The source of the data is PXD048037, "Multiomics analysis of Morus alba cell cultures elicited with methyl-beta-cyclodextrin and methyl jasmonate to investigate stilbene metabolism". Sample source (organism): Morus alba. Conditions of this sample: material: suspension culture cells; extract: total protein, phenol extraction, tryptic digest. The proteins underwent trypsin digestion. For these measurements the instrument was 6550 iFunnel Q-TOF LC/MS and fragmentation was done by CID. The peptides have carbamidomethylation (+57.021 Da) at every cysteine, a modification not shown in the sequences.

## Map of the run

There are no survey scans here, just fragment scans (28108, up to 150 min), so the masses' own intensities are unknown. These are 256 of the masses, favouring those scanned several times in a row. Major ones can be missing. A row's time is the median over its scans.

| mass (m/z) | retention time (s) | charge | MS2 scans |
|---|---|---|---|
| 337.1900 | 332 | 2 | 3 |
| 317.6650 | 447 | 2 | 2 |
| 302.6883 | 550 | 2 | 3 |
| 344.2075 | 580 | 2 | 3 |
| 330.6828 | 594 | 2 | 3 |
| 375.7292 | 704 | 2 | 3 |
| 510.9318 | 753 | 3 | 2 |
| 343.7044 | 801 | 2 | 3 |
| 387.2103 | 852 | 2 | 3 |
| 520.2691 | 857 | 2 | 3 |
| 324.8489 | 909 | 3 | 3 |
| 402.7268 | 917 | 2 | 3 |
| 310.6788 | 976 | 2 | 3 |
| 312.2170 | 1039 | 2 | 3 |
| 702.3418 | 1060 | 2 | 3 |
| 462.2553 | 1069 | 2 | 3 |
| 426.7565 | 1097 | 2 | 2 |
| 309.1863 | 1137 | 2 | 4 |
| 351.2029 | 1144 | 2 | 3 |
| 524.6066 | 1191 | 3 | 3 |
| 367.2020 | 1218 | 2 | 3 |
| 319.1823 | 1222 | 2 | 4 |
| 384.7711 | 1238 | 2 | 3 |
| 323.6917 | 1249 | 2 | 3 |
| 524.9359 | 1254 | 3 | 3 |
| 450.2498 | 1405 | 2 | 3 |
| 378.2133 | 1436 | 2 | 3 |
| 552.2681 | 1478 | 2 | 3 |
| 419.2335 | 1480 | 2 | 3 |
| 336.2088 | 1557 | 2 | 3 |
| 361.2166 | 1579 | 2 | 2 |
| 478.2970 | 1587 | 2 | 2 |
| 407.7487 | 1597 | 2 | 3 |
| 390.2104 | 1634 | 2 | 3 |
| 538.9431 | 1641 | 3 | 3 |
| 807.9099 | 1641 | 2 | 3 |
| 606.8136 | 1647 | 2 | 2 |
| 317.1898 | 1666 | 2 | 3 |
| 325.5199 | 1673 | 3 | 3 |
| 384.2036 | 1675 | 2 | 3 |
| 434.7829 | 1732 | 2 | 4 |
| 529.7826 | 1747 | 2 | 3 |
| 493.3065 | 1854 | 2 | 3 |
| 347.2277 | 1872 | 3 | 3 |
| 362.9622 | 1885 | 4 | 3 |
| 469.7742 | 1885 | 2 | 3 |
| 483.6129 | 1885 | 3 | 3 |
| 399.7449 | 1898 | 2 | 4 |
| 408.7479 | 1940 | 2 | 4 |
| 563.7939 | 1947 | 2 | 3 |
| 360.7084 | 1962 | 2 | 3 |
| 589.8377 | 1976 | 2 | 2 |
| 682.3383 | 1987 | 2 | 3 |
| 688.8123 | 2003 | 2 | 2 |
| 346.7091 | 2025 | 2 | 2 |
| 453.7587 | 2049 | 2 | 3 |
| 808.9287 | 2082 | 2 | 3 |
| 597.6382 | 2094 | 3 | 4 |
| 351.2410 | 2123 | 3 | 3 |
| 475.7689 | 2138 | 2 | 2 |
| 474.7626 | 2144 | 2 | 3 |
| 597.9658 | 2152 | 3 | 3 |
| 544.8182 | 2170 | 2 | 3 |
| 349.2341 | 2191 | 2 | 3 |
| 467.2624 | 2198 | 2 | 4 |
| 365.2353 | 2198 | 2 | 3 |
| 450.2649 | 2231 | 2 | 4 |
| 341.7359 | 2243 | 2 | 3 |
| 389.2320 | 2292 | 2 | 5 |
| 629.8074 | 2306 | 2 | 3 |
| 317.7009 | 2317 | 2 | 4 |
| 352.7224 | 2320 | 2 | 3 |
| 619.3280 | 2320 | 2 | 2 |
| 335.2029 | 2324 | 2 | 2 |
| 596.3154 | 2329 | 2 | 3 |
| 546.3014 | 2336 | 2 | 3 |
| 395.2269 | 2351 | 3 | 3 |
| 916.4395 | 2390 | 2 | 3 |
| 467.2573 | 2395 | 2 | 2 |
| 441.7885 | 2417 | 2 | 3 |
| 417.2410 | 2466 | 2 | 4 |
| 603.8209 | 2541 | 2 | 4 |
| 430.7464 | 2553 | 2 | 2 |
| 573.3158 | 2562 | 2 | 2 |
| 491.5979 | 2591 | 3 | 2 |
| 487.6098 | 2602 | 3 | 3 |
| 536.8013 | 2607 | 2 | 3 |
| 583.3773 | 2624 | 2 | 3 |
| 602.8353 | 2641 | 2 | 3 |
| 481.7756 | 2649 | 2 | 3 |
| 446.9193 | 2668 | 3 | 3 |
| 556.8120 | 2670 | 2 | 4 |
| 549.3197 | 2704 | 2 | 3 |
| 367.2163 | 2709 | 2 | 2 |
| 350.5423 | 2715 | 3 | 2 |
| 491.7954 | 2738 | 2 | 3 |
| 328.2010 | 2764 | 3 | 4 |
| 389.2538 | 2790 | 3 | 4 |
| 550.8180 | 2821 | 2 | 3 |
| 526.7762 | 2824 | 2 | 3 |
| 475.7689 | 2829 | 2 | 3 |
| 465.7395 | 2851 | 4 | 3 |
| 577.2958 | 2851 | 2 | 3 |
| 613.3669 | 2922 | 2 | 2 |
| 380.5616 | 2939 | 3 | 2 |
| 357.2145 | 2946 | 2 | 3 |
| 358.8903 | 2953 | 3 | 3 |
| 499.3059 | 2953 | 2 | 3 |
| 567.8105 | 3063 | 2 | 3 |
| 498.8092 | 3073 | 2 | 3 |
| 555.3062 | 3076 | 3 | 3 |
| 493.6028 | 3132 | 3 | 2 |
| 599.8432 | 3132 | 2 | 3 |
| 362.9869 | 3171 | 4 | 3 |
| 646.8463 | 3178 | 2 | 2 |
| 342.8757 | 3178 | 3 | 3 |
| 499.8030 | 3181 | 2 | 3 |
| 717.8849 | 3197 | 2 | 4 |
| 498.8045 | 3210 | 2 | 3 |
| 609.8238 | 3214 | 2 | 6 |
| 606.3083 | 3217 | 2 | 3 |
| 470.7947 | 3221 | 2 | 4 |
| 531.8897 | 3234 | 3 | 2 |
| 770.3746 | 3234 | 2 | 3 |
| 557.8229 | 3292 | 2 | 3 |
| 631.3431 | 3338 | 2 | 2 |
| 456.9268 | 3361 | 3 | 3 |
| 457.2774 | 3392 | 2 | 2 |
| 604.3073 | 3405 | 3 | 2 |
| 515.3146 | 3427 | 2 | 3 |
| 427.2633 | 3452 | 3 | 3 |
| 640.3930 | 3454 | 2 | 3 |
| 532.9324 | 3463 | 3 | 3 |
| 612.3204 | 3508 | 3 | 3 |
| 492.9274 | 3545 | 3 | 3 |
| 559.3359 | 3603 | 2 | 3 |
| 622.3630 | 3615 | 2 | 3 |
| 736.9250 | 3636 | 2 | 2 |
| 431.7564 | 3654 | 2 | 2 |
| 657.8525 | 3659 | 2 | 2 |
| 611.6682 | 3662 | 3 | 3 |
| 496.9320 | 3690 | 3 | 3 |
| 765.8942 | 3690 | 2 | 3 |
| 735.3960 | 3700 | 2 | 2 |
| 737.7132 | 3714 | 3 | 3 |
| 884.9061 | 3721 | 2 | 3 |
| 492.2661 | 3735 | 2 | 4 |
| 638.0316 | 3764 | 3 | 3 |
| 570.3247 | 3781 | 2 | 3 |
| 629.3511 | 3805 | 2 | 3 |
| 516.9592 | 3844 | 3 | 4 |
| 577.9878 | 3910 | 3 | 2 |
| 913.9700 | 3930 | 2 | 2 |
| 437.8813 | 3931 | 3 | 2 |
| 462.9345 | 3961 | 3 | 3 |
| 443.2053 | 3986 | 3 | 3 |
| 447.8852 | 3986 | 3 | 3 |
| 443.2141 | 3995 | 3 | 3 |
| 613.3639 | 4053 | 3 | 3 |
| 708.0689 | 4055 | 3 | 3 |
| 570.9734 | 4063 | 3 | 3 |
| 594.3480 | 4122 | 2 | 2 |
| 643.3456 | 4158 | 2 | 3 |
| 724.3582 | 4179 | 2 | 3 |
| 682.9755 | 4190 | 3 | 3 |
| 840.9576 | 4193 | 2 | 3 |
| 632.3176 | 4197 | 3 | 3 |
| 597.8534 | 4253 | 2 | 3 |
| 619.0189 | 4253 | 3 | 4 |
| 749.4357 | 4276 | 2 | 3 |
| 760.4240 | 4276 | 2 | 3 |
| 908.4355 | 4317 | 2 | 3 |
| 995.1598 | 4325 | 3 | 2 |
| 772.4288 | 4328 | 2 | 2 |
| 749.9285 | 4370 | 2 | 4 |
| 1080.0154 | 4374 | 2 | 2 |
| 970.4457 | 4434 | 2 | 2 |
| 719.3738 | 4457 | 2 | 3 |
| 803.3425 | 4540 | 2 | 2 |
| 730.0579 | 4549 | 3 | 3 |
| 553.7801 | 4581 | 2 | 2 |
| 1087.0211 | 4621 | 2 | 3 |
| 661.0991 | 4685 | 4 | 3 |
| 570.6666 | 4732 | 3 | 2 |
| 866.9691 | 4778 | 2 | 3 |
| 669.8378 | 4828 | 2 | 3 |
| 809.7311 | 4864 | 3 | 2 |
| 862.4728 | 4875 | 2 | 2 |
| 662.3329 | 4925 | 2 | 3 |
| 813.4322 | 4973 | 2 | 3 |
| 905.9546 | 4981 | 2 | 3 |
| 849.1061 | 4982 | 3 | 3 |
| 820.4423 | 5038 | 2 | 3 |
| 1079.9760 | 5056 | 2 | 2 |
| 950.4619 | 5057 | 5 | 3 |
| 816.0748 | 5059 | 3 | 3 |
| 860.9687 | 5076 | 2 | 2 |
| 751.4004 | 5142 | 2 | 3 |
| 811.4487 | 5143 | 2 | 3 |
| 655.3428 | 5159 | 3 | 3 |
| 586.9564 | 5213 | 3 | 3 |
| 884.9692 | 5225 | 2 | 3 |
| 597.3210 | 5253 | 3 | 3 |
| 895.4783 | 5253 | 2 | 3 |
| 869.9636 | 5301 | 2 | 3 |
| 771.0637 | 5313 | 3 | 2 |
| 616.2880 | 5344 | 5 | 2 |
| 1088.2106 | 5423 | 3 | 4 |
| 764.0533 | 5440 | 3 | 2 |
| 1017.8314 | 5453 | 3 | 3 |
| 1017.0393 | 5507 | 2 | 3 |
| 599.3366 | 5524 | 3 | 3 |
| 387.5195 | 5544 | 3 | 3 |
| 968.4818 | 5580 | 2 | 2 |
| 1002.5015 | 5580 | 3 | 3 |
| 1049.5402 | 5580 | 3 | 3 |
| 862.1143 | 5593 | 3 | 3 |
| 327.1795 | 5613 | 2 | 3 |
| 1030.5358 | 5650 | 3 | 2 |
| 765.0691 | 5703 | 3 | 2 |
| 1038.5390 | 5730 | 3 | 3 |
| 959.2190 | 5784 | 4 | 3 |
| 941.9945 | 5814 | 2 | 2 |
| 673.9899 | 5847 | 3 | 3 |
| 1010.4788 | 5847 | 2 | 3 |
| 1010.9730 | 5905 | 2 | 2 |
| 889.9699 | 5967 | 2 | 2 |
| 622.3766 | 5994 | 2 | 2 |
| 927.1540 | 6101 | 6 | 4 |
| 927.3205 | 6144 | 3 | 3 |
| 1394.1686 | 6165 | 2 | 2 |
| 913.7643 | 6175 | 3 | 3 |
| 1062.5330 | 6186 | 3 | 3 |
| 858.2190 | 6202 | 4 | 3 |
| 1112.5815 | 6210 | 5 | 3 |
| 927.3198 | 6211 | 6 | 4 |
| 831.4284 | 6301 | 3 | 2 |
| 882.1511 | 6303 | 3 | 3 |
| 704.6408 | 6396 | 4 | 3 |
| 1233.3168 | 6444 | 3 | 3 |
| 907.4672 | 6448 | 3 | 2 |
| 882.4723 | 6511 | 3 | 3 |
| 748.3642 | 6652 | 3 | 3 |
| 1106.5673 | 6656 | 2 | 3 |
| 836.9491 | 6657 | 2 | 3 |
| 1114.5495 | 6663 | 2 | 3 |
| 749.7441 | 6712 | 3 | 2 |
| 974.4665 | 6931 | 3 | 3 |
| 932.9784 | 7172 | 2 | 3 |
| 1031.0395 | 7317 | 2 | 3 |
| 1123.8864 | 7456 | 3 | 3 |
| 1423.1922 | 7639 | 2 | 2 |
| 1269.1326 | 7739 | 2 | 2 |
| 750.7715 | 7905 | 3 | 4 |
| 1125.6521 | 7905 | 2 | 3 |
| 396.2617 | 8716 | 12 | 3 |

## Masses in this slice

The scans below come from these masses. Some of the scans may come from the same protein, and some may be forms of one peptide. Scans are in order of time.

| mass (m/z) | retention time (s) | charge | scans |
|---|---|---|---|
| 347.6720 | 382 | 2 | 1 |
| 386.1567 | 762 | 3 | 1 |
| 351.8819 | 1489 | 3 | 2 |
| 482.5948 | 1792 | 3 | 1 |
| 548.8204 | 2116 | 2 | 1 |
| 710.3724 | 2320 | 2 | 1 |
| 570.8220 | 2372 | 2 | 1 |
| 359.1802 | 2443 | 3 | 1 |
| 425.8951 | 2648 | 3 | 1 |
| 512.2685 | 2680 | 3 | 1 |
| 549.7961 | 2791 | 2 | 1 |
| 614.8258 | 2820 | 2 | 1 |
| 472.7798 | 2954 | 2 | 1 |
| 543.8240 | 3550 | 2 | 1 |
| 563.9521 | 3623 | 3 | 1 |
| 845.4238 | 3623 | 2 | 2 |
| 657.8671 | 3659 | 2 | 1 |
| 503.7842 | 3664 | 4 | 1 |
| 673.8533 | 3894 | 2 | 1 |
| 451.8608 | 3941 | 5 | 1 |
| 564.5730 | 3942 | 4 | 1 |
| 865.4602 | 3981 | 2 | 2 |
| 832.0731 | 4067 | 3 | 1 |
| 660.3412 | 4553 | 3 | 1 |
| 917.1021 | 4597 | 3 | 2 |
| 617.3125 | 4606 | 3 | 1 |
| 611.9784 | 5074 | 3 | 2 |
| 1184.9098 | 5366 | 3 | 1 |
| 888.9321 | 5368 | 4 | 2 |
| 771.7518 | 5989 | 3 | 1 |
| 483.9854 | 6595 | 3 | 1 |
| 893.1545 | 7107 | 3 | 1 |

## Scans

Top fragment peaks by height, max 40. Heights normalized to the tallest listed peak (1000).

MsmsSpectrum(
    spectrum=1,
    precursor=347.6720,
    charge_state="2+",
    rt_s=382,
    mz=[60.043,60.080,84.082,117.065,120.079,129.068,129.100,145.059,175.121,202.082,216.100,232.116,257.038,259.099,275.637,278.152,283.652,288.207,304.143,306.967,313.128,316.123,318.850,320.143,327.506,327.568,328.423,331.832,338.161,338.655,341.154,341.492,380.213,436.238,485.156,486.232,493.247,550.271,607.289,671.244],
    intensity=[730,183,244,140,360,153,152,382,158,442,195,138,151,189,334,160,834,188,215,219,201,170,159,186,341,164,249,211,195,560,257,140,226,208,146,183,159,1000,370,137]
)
Sequences that fit: unknown

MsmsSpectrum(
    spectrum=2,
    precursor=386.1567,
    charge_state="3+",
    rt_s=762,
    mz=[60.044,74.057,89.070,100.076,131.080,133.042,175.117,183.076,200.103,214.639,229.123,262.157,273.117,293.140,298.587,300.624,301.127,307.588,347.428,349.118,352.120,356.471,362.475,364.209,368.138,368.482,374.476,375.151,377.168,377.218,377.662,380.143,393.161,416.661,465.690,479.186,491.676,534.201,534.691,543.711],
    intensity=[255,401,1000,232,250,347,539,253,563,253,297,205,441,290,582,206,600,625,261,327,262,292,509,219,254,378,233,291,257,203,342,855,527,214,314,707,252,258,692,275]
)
Sequences that fit: no peptide assigned

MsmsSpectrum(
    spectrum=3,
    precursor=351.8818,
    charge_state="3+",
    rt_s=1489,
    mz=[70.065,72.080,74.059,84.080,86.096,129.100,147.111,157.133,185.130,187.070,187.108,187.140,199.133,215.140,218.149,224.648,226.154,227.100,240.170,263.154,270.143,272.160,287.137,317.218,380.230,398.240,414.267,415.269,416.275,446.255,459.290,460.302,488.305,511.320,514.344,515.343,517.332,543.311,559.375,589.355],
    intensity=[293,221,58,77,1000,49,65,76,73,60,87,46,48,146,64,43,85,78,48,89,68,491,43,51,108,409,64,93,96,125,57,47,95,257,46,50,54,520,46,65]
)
Sequences that fit:
  KPATLPEVAK	0.99
Source protein: DUF4057 domain-containing protein (L484_021568, W9S3B2, Morus notabilis)
Peak labels: y1 147.111 | y1++ 74.059 | y2 218.149 | y3 317.218 | y4 446.255 | y5 543.311 | y5++ 272.160 | b2 226.154 | b4 398.240 | b5 511.320 | y1-H2O 129.100 | y5-H2O++ 263.154 | b4-H2O 380.230 | internal TL 215.140 | internal PE 227.100 | internal PAT 270.143 | immonium P 70.065 | immonium V 72.080 | immonium K-NH3 84.080 | immonium L/I 86.096

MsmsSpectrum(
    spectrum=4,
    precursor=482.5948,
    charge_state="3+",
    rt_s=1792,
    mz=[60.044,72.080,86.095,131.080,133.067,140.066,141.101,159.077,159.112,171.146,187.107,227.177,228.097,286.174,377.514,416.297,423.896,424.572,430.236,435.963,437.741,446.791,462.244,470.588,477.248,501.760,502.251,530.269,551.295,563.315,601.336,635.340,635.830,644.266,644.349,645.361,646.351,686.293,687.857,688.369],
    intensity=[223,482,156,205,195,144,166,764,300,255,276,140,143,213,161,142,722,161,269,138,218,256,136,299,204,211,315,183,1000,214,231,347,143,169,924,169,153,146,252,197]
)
Sequences that fit:
  ASSVVEVQDDKIR	0.99
Source protein: La-related protein 1B (L484_016028, W9RMM6, Morus notabilis)
Peak labels: y3 416.297 | y5 646.351 | y8++ 501.760 | y9++ 551.295 | y11++ 644.349 | y12++ 687.857 | b2 159.077 | y11-H2O++ 635.340 | y11-NH3++ 635.830 | b3-H2O 228.097 | a2 131.080 | internal SV-CO 159.112 | internal SV 187.107 | internal SVV 286.174 | immonium S 60.044 | immonium V 72.080 | immonium L/I 86.095

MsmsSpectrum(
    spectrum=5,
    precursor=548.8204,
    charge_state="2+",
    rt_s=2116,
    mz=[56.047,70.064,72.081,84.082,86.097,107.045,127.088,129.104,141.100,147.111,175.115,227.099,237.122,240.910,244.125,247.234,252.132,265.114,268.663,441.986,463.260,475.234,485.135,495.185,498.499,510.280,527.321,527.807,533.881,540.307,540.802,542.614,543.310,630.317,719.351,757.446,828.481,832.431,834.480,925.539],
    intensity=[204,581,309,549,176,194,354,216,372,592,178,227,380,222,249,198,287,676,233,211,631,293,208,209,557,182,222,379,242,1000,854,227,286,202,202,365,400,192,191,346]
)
Sequences that fit:
  K(carb)PATLPEVAK	0.90
Source protein: DUF4057 domain-containing protein (L484_021568, W9S3B2, Morus notabilis)
Peak labels: y1 147.111 | y5 543.310 | y7 757.446 | y8 828.481 | y9 925.539 | b2-NH3 252.132 | b5-H2O++ 268.663 | p-NH3++ 540.307 | immonium P 70.064 | immonium V 72.081 | immonium L/I 86.097

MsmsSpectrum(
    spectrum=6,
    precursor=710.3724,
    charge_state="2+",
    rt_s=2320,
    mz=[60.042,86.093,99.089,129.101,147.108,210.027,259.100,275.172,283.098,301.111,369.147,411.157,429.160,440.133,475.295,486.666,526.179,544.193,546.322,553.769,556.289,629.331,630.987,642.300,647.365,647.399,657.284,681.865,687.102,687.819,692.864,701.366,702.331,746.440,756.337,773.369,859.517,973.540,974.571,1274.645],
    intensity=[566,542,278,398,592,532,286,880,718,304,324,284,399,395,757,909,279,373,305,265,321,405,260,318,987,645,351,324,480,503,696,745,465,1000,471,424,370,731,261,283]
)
Sequences that fit:
  GSSSQNLVTASLQK	0.99
Source protein: La-related protein 1B (L484_016028, W9RMM6, Morus notabilis)
Peak labels: y2 275.172 | y4 475.295 | y5 546.322 | y6 647.365 | y7 746.440 | y8 859.517 | y13++ 681.865 | b8 773.369 | y1-H2O 129.101 | y12-H2O++ 629.331 | b4-H2O 301.111 | b6-NH3 544.193 | b7-NH3 657.284 | b8-NH3 756.337 | p-H2O++ 701.366

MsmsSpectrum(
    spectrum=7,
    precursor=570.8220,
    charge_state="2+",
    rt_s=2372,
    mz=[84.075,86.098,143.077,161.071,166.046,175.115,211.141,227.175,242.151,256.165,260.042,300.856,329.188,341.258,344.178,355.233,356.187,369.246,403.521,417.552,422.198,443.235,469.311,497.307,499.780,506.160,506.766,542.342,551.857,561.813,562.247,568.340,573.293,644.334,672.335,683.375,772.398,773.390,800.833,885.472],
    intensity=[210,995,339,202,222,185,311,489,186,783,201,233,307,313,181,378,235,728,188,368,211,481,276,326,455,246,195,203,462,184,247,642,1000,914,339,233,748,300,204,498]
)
Sequences that fit:
  AAILQAPVSDR	0.99
Source protein: Uncharacterized protein (L484_010030, W9SA57, Morus notabilis)
Peak labels: y1 175.115 | y5 573.293 | y6 644.334 | y7 772.398 | y8 885.472 | y8++ 443.235 | y9++ 499.780 | b3 256.165 | b4 369.246 | b5 497.307 | b6 568.340 | a5 469.311 | p-H2O++ 561.813 | internal IL 227.175 | internal ILQ 355.233 | immonium L/I 86.098

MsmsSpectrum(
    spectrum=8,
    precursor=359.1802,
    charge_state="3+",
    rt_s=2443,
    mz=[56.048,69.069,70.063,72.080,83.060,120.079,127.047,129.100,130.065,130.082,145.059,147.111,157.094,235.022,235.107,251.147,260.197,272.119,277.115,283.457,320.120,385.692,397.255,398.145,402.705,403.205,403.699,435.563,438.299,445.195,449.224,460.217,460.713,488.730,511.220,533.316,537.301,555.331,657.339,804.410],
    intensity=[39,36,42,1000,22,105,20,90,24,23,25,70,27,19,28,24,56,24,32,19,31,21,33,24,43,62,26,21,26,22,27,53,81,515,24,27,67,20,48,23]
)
Sequences that fit:
  VGDFEMHLK	0.99
Source protein: Lipoyl-binding domain-containing protein (L484_012276, W9QJ96, Morus notabilis)
Peak labels: y1 147.111 | y2 260.197 | y3 397.255 | y5 657.339 | y6 804.410 | y6++ 402.705 | y7++ 460.217 | y8++ 488.730 | b2 157.094 | b3 272.119 | a2 129.100 | internal HL 251.147 | internal FE 277.115 | internal GDF 320.120 | internal EMH 398.145 | immonium V 72.080 | immonium F 120.079

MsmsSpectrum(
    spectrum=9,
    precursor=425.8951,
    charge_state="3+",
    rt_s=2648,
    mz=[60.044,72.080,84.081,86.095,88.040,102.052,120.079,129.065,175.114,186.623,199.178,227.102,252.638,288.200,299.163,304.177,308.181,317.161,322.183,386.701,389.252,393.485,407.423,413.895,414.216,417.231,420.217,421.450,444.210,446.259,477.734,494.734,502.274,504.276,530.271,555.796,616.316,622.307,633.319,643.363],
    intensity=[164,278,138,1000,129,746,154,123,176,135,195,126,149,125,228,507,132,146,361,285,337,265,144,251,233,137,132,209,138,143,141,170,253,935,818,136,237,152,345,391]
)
Sequences that fit:
  FRPELEDTLR	0.99
Source protein: glucan endo-1,3-beta-D-glucosidase (L484_027431, W9SMB5, Morus notabilis)
Peak labels: y2 288.200 | y3 389.252 | y4 504.276 | y4++ 252.638 | y5 633.319 | y5++ 317.161 | b2 304.177 | b4 530.271 | b5 643.363 | b5++ 322.183 | b6++ 386.701 | b7++ 444.210 | b8++ 494.734 | y9-H2O++ 555.796 | a4 502.274 | p-NH3+++ 420.217 | internal PE 227.102 | immonium L/I 86.095 | immonium D 88.040 | immonium F 120.079

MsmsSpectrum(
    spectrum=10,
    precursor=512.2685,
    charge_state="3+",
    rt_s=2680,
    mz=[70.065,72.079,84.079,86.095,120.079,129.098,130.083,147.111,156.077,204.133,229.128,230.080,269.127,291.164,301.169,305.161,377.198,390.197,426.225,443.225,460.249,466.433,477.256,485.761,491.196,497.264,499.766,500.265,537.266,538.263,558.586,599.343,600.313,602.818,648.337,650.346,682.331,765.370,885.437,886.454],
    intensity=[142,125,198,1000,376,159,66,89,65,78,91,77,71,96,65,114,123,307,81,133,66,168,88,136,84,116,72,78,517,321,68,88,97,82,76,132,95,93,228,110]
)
Sequences that fit:
  LREISGNDIFADGK	0.99
Source protein: DUF4057 domain-containing protein (L484_021568, W9S3B2, Morus notabilis)
Peak labels: y1 147.111 | y2 204.133 | y4 390.197 | y5 537.266 | y6 650.346 | y7 765.370 | b5 599.343 | b8 885.437 | b8++ 443.225 | b9++ 499.766 | y1-NH3 130.083 | b7-NH3++ 377.198 | b11-NH3++ 600.313 | immonium K-NH3 84.079 | immonium L/I 86.095 | immonium F 120.079 | b9++ isotope 500.265

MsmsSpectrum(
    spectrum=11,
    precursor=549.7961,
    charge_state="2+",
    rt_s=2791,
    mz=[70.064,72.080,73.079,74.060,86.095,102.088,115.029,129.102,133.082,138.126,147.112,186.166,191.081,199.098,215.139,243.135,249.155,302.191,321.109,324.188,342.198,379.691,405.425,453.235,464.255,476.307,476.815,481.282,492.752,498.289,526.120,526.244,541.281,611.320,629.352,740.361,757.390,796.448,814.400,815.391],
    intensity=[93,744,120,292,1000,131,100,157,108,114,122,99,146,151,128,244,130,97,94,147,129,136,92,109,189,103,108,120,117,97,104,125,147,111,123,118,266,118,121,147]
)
Sequences that fit:
  ELVEFYK(carb)K	0.90
Source protein: glutathione transferase (L484_005714, W9QWL1, Morus notabilis)
Peak labels: y1 147.112 | y3 481.282 | y5 757.390 | b2 243.135 | b3 342.198 | y1-H2O 129.102 | y3-NH3 464.255 | y4-NH3 611.320 | y5-NH3 740.361 | b3-H2O 324.188 | b4-H2O 453.235 | a2 215.139 | p-NH3++ 541.281 | immonium V 72.080 | immonium L/I 86.095

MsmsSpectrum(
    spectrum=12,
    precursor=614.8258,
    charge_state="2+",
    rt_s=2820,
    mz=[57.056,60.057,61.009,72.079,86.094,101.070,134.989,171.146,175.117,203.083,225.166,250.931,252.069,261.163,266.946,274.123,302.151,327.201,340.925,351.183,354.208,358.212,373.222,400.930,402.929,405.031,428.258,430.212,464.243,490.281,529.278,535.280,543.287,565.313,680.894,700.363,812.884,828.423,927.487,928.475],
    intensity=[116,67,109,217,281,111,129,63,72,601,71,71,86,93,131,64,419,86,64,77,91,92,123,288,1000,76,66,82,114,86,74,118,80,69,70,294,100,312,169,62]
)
Sequences that fit:
  AMVVGAPLEDAR	0.90
Source protein: SH3 domain-containing protein (L484_019422, W9SFI3, Morus notabilis)
Peak labels: y1 175.117 | y6 700.363 | y8 828.423 | y9 927.487 | y9++ 464.243 | b2 203.083 | b3 302.151 | b6 529.278 | internal VVGA 327.201 | immonium V 72.079 | immonium L/I 86.094

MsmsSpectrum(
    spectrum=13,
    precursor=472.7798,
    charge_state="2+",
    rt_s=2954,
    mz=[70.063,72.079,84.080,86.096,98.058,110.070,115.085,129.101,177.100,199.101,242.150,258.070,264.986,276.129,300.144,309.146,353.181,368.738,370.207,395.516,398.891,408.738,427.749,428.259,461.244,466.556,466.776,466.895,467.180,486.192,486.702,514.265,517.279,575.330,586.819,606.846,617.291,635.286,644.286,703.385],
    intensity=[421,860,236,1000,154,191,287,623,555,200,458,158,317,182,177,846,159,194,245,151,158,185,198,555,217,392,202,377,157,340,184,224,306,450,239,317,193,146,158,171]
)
Sequences that fit:
  KLEANNKK	0.40
Source protein: DNA 3'-5' helicase (L484_016719, W9RMQ1, Morus notabilis), if the peptide is right
Peak labels: y6 703.385 | y7++ 408.738 | y1-H2O 129.101 | immonium K-NH3 84.080 | immonium L/I 86.096

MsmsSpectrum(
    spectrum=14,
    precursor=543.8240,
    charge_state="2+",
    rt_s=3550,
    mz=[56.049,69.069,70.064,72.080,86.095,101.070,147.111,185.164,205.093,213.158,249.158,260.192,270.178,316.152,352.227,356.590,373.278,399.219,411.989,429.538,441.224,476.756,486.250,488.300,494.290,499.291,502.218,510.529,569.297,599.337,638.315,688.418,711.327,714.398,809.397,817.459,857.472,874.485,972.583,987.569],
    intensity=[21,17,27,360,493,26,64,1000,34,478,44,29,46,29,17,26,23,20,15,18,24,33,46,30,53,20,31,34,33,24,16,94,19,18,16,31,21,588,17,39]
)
Sequences that fit:
  VIGESLDLIK	0.99
Source protein: glutathione transferase (L484_005714, W9QWL1, Morus notabilis)
Peak labels: y1 147.111 | y2 260.192 | y3 373.278 | y4 488.300 | y6 688.418 | y7 817.459 | y8 874.485 | y9 987.569 | y9++ 494.290 | b2 213.158 | b3 270.178 | b4 399.219 | b5 486.250 | b6 599.337 | a2 185.164 | immonium V 72.080 | immonium L/I 86.095

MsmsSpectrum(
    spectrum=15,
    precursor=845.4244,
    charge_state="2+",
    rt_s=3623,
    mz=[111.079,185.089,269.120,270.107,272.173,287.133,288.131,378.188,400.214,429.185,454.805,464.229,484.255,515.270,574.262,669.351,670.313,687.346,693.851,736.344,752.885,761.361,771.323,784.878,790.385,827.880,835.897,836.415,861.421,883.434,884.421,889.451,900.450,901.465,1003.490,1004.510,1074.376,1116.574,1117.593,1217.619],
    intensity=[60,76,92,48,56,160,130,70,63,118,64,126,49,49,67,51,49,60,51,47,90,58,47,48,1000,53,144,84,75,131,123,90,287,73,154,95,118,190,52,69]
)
Sequences that fit:
  GQTWTLNVPAGTSMAR	0.99
Source protein: Osmotin (V5XVK5, Morus alba)
Peak labels: y4 464.229 | y8 790.385 | y9 889.451 | y10 1003.490 | y11 1116.574 | y12 1217.619 | y14++ 752.885 | b3 287.133 | b5 574.262 | b6 687.346 | b8 900.450 | y13-NH3++ 693.851 | b3-H2O 269.120 | b3-NH3 270.107 | b6-NH3 670.313 | b8-NH3 883.434 | p-H2O++ 836.415 | internal TW 288.131

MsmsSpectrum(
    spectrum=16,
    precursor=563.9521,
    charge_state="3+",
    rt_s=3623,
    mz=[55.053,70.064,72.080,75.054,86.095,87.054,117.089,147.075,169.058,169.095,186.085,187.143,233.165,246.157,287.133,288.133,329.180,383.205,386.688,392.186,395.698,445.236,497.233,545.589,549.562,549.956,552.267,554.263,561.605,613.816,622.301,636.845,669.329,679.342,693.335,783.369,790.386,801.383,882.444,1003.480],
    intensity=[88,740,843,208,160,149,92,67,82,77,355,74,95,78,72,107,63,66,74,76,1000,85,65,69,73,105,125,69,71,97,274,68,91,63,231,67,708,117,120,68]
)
Same neutral mass as scan 15, at another charge and at about the same time. Shared peaks include scan 15's b3, y8 and y10.
Sequences that fit:
  GQTWTLNVPAGTSMAR	0.99
Source protein: Osmotin (V5XVK5, Morus alba)
Peak labels: y2 246.157 | y6 622.301 | y7 693.335 | y8 790.386 | y8++ 395.698 | y9++ 445.236 | y10 1003.480 | b2 186.085 | b3 287.133 | b7 801.383 | y8-H2O++ 386.688 | b2-NH3 169.058 | b6-H2O 669.329 | b7-H2O 783.369 | b8-H2O 882.444 | internal PA 169.095 | internal TW 288.133 | internal TLN 329.180 | immonium P 70.064 | immonium V 72.080 | immonium L/I 86.095 | immonium N 87.054

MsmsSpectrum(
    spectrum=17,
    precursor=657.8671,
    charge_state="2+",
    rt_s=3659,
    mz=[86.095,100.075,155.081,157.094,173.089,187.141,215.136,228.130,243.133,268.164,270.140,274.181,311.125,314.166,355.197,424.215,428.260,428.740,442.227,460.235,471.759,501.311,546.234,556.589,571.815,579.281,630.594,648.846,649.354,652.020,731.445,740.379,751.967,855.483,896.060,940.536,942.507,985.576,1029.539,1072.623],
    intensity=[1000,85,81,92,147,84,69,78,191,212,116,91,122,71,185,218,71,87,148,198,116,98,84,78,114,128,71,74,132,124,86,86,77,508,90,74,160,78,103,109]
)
Sequences that fit:
  ATLSSPWAQVVR	0.90
Source protein: La-related protein 1B (L484_016028, W9RMM6, Morus notabilis)
Peak labels: y2 274.181 | y4 501.311 | y7 855.483 | y8 942.507 | y8++ 471.759 | y9 1029.539 | y10++ 571.815 | b2 173.089 | b5 460.235 | b2-H2O 155.081 | b3-H2O 268.164 | b4-H2O 355.197 | b5-H2O 442.227 | p-H2O++ 648.846 | p-NH3++ 649.354 | internal TL-CO 187.141 | internal TL 215.136 | immonium L/I 86.095

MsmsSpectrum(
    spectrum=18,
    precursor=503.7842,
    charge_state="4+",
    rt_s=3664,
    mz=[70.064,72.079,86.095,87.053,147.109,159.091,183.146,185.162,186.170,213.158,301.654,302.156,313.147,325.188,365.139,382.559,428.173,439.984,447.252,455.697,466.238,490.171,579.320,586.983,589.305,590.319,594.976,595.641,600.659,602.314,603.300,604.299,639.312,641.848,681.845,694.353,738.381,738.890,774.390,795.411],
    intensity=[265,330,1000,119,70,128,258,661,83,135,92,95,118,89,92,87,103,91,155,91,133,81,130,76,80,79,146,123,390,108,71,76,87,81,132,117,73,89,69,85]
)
Sequences that fit:
  LVPINLQNRPAWYK(carb)EK	0.25
  LVPINLQNRPAWYKEK(carb)	0.15
Same sequence; the site is what is uncertain.
Source protein: glutathione transferase (L484_005714, W9QWL1, Morus notabilis), if the peptide is right
Peak labels for the leading candidate: y3 447.252 | y10++ 681.845 | y11++ 738.381 | y12++ 795.411 | y14+++ 600.659 | b2 213.158 | a2 185.162 | immonium P 70.064 | immonium V 72.079 | immonium L/I 86.095 | immonium W 159.091

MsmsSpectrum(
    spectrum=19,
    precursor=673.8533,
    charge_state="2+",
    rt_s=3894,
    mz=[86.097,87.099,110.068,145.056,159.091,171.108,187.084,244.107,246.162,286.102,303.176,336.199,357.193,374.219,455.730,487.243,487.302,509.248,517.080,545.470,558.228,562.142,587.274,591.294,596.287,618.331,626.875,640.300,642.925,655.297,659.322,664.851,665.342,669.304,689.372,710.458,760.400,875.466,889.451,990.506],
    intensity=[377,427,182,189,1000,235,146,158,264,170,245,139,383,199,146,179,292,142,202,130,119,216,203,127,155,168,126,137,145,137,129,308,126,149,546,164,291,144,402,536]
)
Sequences that fit:
  LGWTEAAMIAGAR	0.90
Source protein: Ubiquinone biosynthesis protein (L484_003546, W9RUP4, Morus notabilis)
Peak labels: y3 303.176 | y4 374.219 | y5 487.302 | y6 618.331 | y7 689.372 | y8 760.400 | y9 889.451 | y10 990.506 | b3 357.193 | b5 587.274 | y10-NH3++ 487.243 | b6-H2O 640.300 | p-H2O++ 664.851 | p-NH3++ 665.342 | internal GW 244.107 | immonium L/I 86.097 | immonium W 159.091

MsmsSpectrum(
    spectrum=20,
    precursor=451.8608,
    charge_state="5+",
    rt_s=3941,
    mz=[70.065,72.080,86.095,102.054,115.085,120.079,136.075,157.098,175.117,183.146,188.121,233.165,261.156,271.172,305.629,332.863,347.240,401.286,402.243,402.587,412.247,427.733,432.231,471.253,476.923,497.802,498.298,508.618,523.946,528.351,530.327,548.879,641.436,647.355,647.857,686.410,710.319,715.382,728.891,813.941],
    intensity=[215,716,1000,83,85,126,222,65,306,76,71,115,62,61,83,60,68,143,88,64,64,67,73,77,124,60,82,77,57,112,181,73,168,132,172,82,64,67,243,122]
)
Sequences that fit:
  VGKPHVAVHGPVDYLGVEILR	0.90
Source protein: dihydroneopterin aldolase (L484_016900, W9RVJ2, Morus notabilis)
Peak labels: y1 175.117 | y3 401.286 | y4 530.327 | y6 686.410 | b2 157.098 | b13++ 647.355 | b14++ 728.891 | b15+++ 523.946 | b16++ 813.941 | y2-NH3 271.172 | immonium P 70.065 | immonium V 72.080 | immonium L/I 86.095 | immonium E 102.054 | immonium Y 136.075 | b13++ isotope 647.857

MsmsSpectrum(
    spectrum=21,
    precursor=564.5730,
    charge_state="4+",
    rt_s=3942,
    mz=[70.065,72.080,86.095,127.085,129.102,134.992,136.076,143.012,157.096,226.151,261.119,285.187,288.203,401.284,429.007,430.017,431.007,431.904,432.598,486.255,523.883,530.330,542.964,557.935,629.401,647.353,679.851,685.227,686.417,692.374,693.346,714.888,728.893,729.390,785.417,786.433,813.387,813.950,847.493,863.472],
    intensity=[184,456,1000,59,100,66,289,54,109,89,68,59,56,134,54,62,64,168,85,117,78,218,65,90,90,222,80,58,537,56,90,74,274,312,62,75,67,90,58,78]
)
Same neutral mass as scan 20, at another charge and at about the same time. Recurring here: that scan's b2, b13++, b14++, b16++, y3, y4 and y6.
Sequences that fit:
  VGKPHVAVHGPVDYLGVEILR	0.90
Source protein: dihydroneopterin aldolase (L484_016900, W9RVJ2, Morus notabilis)
Peak labels: y2 288.203 | y3 401.284 | y4 530.330 | y5 629.401 | y6 686.417 | b2 157.096 | b3 285.187 | b13++ 647.353 | b13+++ 431.904 | b14++ 728.893 | b14+++ 486.255 | b15++ 785.417 | b16++ 813.950 | b16+++ 542.964 | b17++ 863.472 | a2 129.102 | immonium P 70.065 | immonium V 72.080 | immonium L/I 86.095 | immonium Y 136.076 | b14++ isotope 729.390

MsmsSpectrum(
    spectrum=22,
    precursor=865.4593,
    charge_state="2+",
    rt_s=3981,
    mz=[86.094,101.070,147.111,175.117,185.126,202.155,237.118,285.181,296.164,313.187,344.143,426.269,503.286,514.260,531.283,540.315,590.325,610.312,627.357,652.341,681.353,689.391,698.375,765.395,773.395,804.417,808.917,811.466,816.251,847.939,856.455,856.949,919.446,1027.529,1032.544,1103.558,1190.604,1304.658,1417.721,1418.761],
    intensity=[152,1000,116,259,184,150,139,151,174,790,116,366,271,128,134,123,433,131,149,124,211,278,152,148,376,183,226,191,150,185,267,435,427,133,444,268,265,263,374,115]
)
Sequences that fit:
  IAQLNSAIDDVSSQLR	0.99
Source protein: Localized to the inner membrane of the chloroplast (L484_024832, W9QWH0, Morus notabilis)
Peak labels: y1 175.117 | y4 503.286 | y5 590.325 | y6 689.391 | y7 804.417 | y8 919.446 | y9 1032.544 | y10 1103.558 | y11 1190.604 | y12 1304.658 | y13 1417.721 | y14++ 773.395 | y15++ 808.917 | b2 185.126 | b3 313.187 | b4 426.269 | b5 540.315 | b6 627.357 | b7 698.375 | b8 811.466 | b3-NH3 296.164 | b6-NH3 610.312 | b7-NH3 681.353 | p-H2O++ 856.455 | p-NH3++ 856.949 | internal IDD 344.143 | immonium L/I 86.094 | immonium Q 101.070

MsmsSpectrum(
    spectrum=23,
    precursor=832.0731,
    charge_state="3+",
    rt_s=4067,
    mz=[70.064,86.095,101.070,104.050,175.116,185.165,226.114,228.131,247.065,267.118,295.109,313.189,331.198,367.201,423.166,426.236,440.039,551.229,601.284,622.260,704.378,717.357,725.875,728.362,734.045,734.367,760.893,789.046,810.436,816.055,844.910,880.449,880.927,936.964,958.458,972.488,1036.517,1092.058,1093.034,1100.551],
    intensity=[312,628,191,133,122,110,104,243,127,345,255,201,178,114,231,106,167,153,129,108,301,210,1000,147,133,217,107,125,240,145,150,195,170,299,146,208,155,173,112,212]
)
Sequences that fit:
  MYQQAIAGISHISFGDEESVSPK	0.90
Source protein: DUF4057 domain-containing protein (L484_021568, W9S3B2, Morus notabilis)
Peak labels: y3 331.198 | y16++ 844.910 | y18++ 936.964 | y19++ 972.488 | y20++ 1036.517 | y21++ 1100.551 | b2 295.109 | b3 423.166 | b4 551.229 | b5 622.260 | y3-H2O 313.189 | a2 267.118 | immonium P 70.064 | immonium L/I 86.095 | immonium Q 101.070 | immonium M 104.050

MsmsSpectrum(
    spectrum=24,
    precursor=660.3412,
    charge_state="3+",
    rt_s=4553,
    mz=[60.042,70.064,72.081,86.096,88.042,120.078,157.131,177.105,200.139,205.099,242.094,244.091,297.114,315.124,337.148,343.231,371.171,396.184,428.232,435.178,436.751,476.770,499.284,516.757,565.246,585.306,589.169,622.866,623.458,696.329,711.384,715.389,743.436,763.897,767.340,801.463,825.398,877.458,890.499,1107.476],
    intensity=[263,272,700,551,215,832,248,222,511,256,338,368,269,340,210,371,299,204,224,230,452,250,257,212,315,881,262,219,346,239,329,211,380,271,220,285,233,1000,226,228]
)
Sequences that fit:
  EGQVIGYVDQFGTELPVK	0.60
Source protein: Lipoyl-binding domain-containing protein (L484_012276, W9QJ96, Morus notabilis), if the peptide is right
Peak labels: y3 343.231 | y7 743.436 | y8 890.499 | b3 315.124 | y8-H2O++ 436.751 | b3-H2O 297.114 | b4-H2O 396.184 | immonium P 70.064 | immonium V 72.081 | immonium L/I 86.096 | immonium F 120.078

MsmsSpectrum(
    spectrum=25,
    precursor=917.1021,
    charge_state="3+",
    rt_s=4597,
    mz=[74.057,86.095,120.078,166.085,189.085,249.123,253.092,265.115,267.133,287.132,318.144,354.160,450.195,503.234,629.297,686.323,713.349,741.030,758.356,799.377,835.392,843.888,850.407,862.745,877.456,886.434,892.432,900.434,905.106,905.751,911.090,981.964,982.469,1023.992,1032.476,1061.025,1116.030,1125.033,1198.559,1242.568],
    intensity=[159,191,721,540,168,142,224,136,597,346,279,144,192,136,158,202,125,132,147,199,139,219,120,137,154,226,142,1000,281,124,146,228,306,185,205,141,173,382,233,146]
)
Sequences that fit:
  DHASVQINVGHLDENGIYTGQFSTF	0.90
Source protein: 40S ribosomal protein S21 (L484_023537, W9R6P8, Morus notabilis)
Peak labels: y1 166.085 | y2 267.133 | y3 354.160 | y5 629.297 | y6 686.323 | b2 253.092 | b14++ 758.356 | b16++ 843.888 | b17++ 900.434 | b18++ 981.964 | b19++ 1032.476 | b21++ 1125.033 | b22++ 1198.559 | y2-H2O 249.123 | b16-NH3++ 835.392 | b19-NH3++ 1023.992 | b21-H2O++ 1116.030 | p-H2O+++ 911.090 | internal ST 189.085 | internal YT 265.115 | internal TGQ 287.132 | internal YTGQ 450.195 | immonium L/I 86.095 | immonium F 120.078 | b18++ isotope 982.469

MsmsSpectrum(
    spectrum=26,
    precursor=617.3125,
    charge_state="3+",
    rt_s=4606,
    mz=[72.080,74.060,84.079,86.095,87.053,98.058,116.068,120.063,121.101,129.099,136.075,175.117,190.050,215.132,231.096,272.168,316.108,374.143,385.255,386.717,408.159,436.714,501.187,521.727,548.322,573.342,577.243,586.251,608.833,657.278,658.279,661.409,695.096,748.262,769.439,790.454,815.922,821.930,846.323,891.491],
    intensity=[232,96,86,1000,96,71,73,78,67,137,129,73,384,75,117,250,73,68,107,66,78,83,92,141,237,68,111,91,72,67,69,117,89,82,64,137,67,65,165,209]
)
Sequences that fit:
  (ac)-M(ox)QNEEGVITELYIPR	0.90
Source protein: 40S ribosomal protein S21 (L484_023537, W9R6P8, Morus notabilis)
Peak labels: y1 175.117 | y2 272.168 | y3 385.255 | y4 548.322 | y5 661.409 | y6 790.454 | y7 891.491 | b1 190.050 | b7 846.323 | y6-H2O++ 386.717 | y14-H2O++ 821.930 | internal TE 231.096 | immonium V 72.080 | immonium T 74.060 | immonium L/I 86.095 | immonium Y 136.075

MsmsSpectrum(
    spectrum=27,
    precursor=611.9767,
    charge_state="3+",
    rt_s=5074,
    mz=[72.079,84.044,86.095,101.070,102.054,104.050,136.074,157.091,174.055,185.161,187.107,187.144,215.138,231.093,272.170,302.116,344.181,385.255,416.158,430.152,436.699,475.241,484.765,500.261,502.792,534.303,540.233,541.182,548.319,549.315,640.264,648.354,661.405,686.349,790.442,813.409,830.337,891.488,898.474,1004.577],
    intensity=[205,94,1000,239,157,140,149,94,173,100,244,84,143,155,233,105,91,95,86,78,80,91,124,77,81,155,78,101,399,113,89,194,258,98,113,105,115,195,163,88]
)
Against scan 26, this peptide measures about 16.01 Da lighter. The peaks in common include that scan's y2, y3, y4, y5, y6 and y7.
Sequences that fit:
  (ac)-MQNEEGVITELYIPR	0.99
Source protein: 40S ribosomal protein S21 (L484_023537, W9R6P8, Morus notabilis)
Peak labels: y2 272.170 | y3 385.255 | y4 548.319 | y5 661.405 | y6 790.442 | y7 891.488 | y8 1004.577 | y8++ 502.792 | b1 174.055 | b2 302.116 | b3 416.158 | b7 830.337 | internal IT-CO 187.144 | internal IT 215.138 | internal ITE 344.181 | internal NEEG 430.152 | immonium V 72.079 | immonium E-H2O 84.044 | immonium L/I 86.095 | immonium Q 101.070 | immonium E 102.054 | immonium M 104.050 | immonium Y 136.074

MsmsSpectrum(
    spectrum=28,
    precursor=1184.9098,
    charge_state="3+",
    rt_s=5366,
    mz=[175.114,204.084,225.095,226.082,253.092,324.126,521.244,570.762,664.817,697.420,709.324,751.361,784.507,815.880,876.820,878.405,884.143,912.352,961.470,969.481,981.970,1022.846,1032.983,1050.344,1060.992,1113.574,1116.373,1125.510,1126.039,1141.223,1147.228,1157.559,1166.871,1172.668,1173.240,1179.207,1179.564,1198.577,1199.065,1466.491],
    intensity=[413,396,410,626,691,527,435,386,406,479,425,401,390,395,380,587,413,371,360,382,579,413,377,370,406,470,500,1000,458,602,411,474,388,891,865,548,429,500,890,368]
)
Against scan 25, this peptide measures about 803.42 Da heavier. The peaks in common include scan 25's b2, b18++ and b22++. Moved by the same mass: scan 25's y3 to 1157.559 (y10 here).
Sequences that fit:
  DHASVQINVGHLDENGIYTGQFSTFALCGFVR	0.60
Source protein: 40S ribosomal protein S21 (L484_023537, W9R6P8, Morus notabilis), if the peptide is right
Peak labels: y1 175.114 | y8 969.481 | y10 1157.559 | b2 253.092 | b3 324.126 | b7 751.361 | b18++ 981.970 | b20++ 1060.992 | b22++ 1198.577 | y10-NH3++ 570.762 | a2 225.095 | p-NH3+++ 1179.207

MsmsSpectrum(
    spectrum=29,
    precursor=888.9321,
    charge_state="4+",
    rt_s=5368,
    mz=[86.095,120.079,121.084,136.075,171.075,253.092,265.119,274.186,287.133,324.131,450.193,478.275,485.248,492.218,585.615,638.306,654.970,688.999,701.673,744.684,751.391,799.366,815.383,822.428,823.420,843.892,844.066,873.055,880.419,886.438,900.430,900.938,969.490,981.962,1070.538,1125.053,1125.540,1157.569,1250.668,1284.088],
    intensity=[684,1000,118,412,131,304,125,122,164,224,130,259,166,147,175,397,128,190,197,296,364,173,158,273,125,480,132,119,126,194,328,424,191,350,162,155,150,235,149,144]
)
Against scan 25, the neutral mass is about 803.41 Da heavier. Shared peaks include that scan's b2, b16++, b17++ and b18++. Moved by the same mass: scan 25's y1 to 969.490 (y8 here), y2 to 1070.538 (y9 here), y3 to 1157.569 (y10 here).
Sequences that fit:
  DHASVQINVGHLDENGIYTGQFSTFALCGFVR	0.90
Source protein: 40S ribosomal protein S21 (L484_023537, W9R6P8, Morus notabilis)
Peak labels: y2 274.186 | y4 478.275 | y5 638.306 | y6 751.391 | y7 822.428 | y8 969.490 | y8++ 485.248 | y9 1070.538 | y10 1157.569 | b2 253.092 | b3 324.131 | b15++ 815.383 | b16++ 843.892 | b17++ 900.430 | b18++ 981.962 | b18+++ 654.970 | b22+++ 799.366 | b5-H2O 492.218 | b24-NH3++ 1284.088 | internal YT 265.119 | internal TGQ 287.133 | internal YTGQ 450.193 | immonium L/I 86.095 | immonium F 120.079 | immonium Y 136.075 | immonium F isotope 121.084 | b17++ isotope 900.938

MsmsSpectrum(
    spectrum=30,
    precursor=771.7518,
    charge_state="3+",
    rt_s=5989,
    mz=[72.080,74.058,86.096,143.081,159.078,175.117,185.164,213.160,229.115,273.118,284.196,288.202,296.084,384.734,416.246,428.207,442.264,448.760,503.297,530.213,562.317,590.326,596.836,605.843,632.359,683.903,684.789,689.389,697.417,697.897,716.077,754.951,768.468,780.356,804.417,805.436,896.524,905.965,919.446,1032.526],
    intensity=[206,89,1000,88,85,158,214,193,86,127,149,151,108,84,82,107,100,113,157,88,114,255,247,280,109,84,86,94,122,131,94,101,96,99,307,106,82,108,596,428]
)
Compared with scan 22, the neutral mass is about 583.33 Da heavier. Recurring here: that scan's y1, y4, y5, y6, y7, y8 and y9. Moved by the same mass: scan 22's b2 to 768.468 (b7 here), b3 to 896.524 (b8 here).
Sequences that fit:
  VLAEK(carb)IAQLNSAIDDVSSQLR	0.80
Source protein: Localized to the inner membrane of the chloroplast (L484_024832, W9QWH0, Morus notabilis), if the peptide is right
Peak labels: y1 175.117 | y2 288.202 | y4 503.297 | y5 590.326 | y6 689.389 | y7 804.417 | y8 919.446 | y9 1032.526 | b2 213.160 | b3 284.196 | b6 697.417 | b7 768.468 | b7++ 384.734 | b8 896.524 | b8++ 448.760 | b10++ 562.317 | b11++ 605.843 | b13++ 697.897 | b17++ 905.965 | b11-H2O++ 596.836 | b12-H2O++ 632.359 | a2 185.164 | internal SA 159.078 | internal ID 229.115 | internal NSA 273.118 | immonium V 72.080 | immonium L/I 86.096

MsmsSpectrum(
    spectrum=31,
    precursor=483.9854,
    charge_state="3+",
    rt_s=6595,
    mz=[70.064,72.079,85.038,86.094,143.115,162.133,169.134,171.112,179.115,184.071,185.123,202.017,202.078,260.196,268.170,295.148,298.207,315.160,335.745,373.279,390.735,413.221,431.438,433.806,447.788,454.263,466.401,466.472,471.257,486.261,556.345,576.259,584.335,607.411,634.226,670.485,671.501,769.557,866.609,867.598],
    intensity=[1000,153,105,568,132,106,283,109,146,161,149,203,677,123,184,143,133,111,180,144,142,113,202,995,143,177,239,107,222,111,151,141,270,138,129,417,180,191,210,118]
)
Sequences that fit:
  SNIVGLPVALLLLK	0.99
Source protein: Bifunctional protein FolD (L484_009083, W9R8B6, Morus notabilis)
Peak labels: y2 260.196 | y3 373.279 | y6 670.485 | y6++ 335.745 | y7 769.557 | y8 866.609 | y8++ 433.806 | b2 202.078 | b5 471.257 | b6 584.335 | b2-H2O 184.071 | a6 556.345 | internal GL 171.112 | immonium P 70.064 | immonium V 72.079 | immonium L/I 86.094

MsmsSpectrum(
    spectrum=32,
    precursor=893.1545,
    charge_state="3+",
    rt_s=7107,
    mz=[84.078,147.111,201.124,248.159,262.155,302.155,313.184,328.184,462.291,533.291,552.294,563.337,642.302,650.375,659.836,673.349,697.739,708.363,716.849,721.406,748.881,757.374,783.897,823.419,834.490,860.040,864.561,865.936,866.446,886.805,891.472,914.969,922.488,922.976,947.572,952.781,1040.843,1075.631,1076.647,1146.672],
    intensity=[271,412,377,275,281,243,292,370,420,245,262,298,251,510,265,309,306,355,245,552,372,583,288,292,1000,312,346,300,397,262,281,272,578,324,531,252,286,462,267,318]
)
Sequences that fit:
  EVVEGQPHNLLESVAQLIASTTLTK	0.99
Source protein: dihydroneopterin aldolase (L484_016900, W9RVJ2, Morus notabilis)
Peak labels: y1 147.111 | y2 248.159 | y4 462.291 | y5 563.337 | y6 650.375 | y7 721.406 | y8 834.490 | y9 947.572 | y10 1075.631 | y11 1146.672 | b3 328.184 | b6 642.302 | b12++ 673.349 | b13++ 716.849 | b16++ 865.936 | b17++ 922.488 | b14-H2O++ 757.374 | a2 201.124 | internal AQL 313.184

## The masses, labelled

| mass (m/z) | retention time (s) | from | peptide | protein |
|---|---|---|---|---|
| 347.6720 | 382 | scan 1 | unlabelled | - |
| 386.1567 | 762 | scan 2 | unlabelled | - |
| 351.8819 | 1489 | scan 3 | KPATLPEVAK | DUF4057 domain-containing protein (W9S3B2) |
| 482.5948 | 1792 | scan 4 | ASSVVEVQDDKIR | La-related protein 1B (W9RMM6) |
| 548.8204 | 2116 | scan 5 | K(carb)PATLPEVAK | DUF4057 domain-containing protein (W9S3B2) |
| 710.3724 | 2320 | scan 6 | GSSSQNLVTASLQK | La-related protein 1B (W9RMM6) |
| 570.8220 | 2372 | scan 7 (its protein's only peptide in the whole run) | AAILQAPVSDR | Uncharacterized protein (W9SA57) (rests on one peptide) |
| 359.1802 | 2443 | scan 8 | VGDFEMHLK | Lipoyl-binding domain-containing protein (W9QJ96) |
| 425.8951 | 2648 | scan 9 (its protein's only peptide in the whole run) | FRPELEDTLR | glucan endo-1,3-beta-D-glucosidase (W9SMB5) (rests on one peptide) |
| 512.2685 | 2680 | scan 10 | LREISGNDIFADGK | DUF4057 domain-containing protein (W9S3B2) |
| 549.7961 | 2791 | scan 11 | ELVEFYK(carb)K | glutathione transferase (W9QWL1) |
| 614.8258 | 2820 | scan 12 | AMVVGAPLEDAR | SH3 domain-containing protein (W9SFI3) |
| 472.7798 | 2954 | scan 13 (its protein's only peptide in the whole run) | KLEANNKK (only a guess) | DNA 3'-5' helicase (W9RMQ1), if the peptide is right (rests on one peptide) |
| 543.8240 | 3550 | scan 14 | VIGESLDLIK | glutathione transferase (W9QWL1) |
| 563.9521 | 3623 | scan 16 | GQTWTLNVPAGTSMAR | Osmotin (V5XVK5) |
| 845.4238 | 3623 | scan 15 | GQTWTLNVPAGTSMAR | Osmotin (V5XVK5) |
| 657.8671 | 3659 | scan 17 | ATLSSPWAQVVR | La-related protein 1B (W9RMM6) |
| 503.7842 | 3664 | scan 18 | LVPINLQNRPAWYK(carb)EK (only a guess) | glutathione transferase (W9QWL1), if the peptide is right |
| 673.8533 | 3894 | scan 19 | LGWTEAAMIAGAR | Ubiquinone biosynthesis protein (W9RUP4) |
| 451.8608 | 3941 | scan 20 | VGKPHVAVHGPVDYLGVEILR | dihydroneopterin aldolase (W9RVJ2) |
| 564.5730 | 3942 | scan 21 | VGKPHVAVHGPVDYLGVEILR | dihydroneopterin aldolase (W9RVJ2) |
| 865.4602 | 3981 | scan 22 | IAQLNSAIDDVSSQLR | Localized to the inner membrane of the chloroplast (W9QWH0) |
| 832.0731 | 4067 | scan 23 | MYQQAIAGISHISFGDEESVSPK | DUF4057 domain-containing protein (W9S3B2) |
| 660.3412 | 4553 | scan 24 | EGQVIGYVDQFGTELPVK (uncertain) | Lipoyl-binding domain-containing protein (W9QJ96), if the peptide is right |
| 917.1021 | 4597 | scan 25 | DHASVQINVGHLDENGIYTGQFSTF | 40S ribosomal protein S21 (W9R6P8) |
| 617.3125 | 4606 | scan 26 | (ac)-M(ox)QNEEGVITELYIPR | 40S ribosomal protein S21 (W9R6P8) |
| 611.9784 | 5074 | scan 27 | (ac)-MQNEEGVITELYIPR | 40S ribosomal protein S21 (W9R6P8) |
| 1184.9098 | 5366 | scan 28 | DHASVQINVGHLDENGIYTGQFSTFALCGFVR (uncertain) | 40S ribosomal protein S21 (W9R6P8), if the peptide is right |
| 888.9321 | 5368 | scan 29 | DHASVQINVGHLDENGIYTGQFSTFALCGFVR | 40S ribosomal protein S21 (W9R6P8) |
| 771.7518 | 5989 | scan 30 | VLAEK(carb)IAQLNSAIDDVSSQLR (uncertain) | Localized to the inner membrane of the chloroplast (W9QWH0), if the peptide is right |
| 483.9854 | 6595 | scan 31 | SNIVGLPVALLLLK | Bifunctional protein FolD (W9R8B6) |
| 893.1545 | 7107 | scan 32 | EVVEGQPHNLLESVAQLIASTTLTK | dihydroneopterin aldolase (W9RVJ2) |

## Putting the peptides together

- Scans 3, 5, 10 and 23: 3 peptides of DUF4057 domain-containing protein (L484_021568, W9S3B2, Morus notabilis). These scans cover residues 112-144 and 260-273 of its 296 residues.
- Scans 4, 6 and 17: 3 peptides of La-related protein 1B (L484_016028, W9RMM6, Morus notabilis). These scans cover residues 31-42, 457-469 and 494-507 of its 553 residues.
- Scans 11 and 14: 2 peptides of glutathione transferase (L484_005714, W9QWL1, Morus notabilis). These scans cover residues 89-98 and 236-243 of its 418 residues. Scan 18 may belong here too.
- Scans 20, 21 and 32: 2 peptides of dihydroneopterin aldolase (L484_016900, W9RVJ2, Morus notabilis). These scans cover residues 29-53 and 64-84 of its 92 residues.
- Scans 25, 26, 27 and 29: 3 peptides of 40S ribosomal protein S21 (L484_023537, W9R6P8, Morus notabilis). These scans cover residues 1-15 and 28-59 of its 82 residues. Scan 28 may belong here too.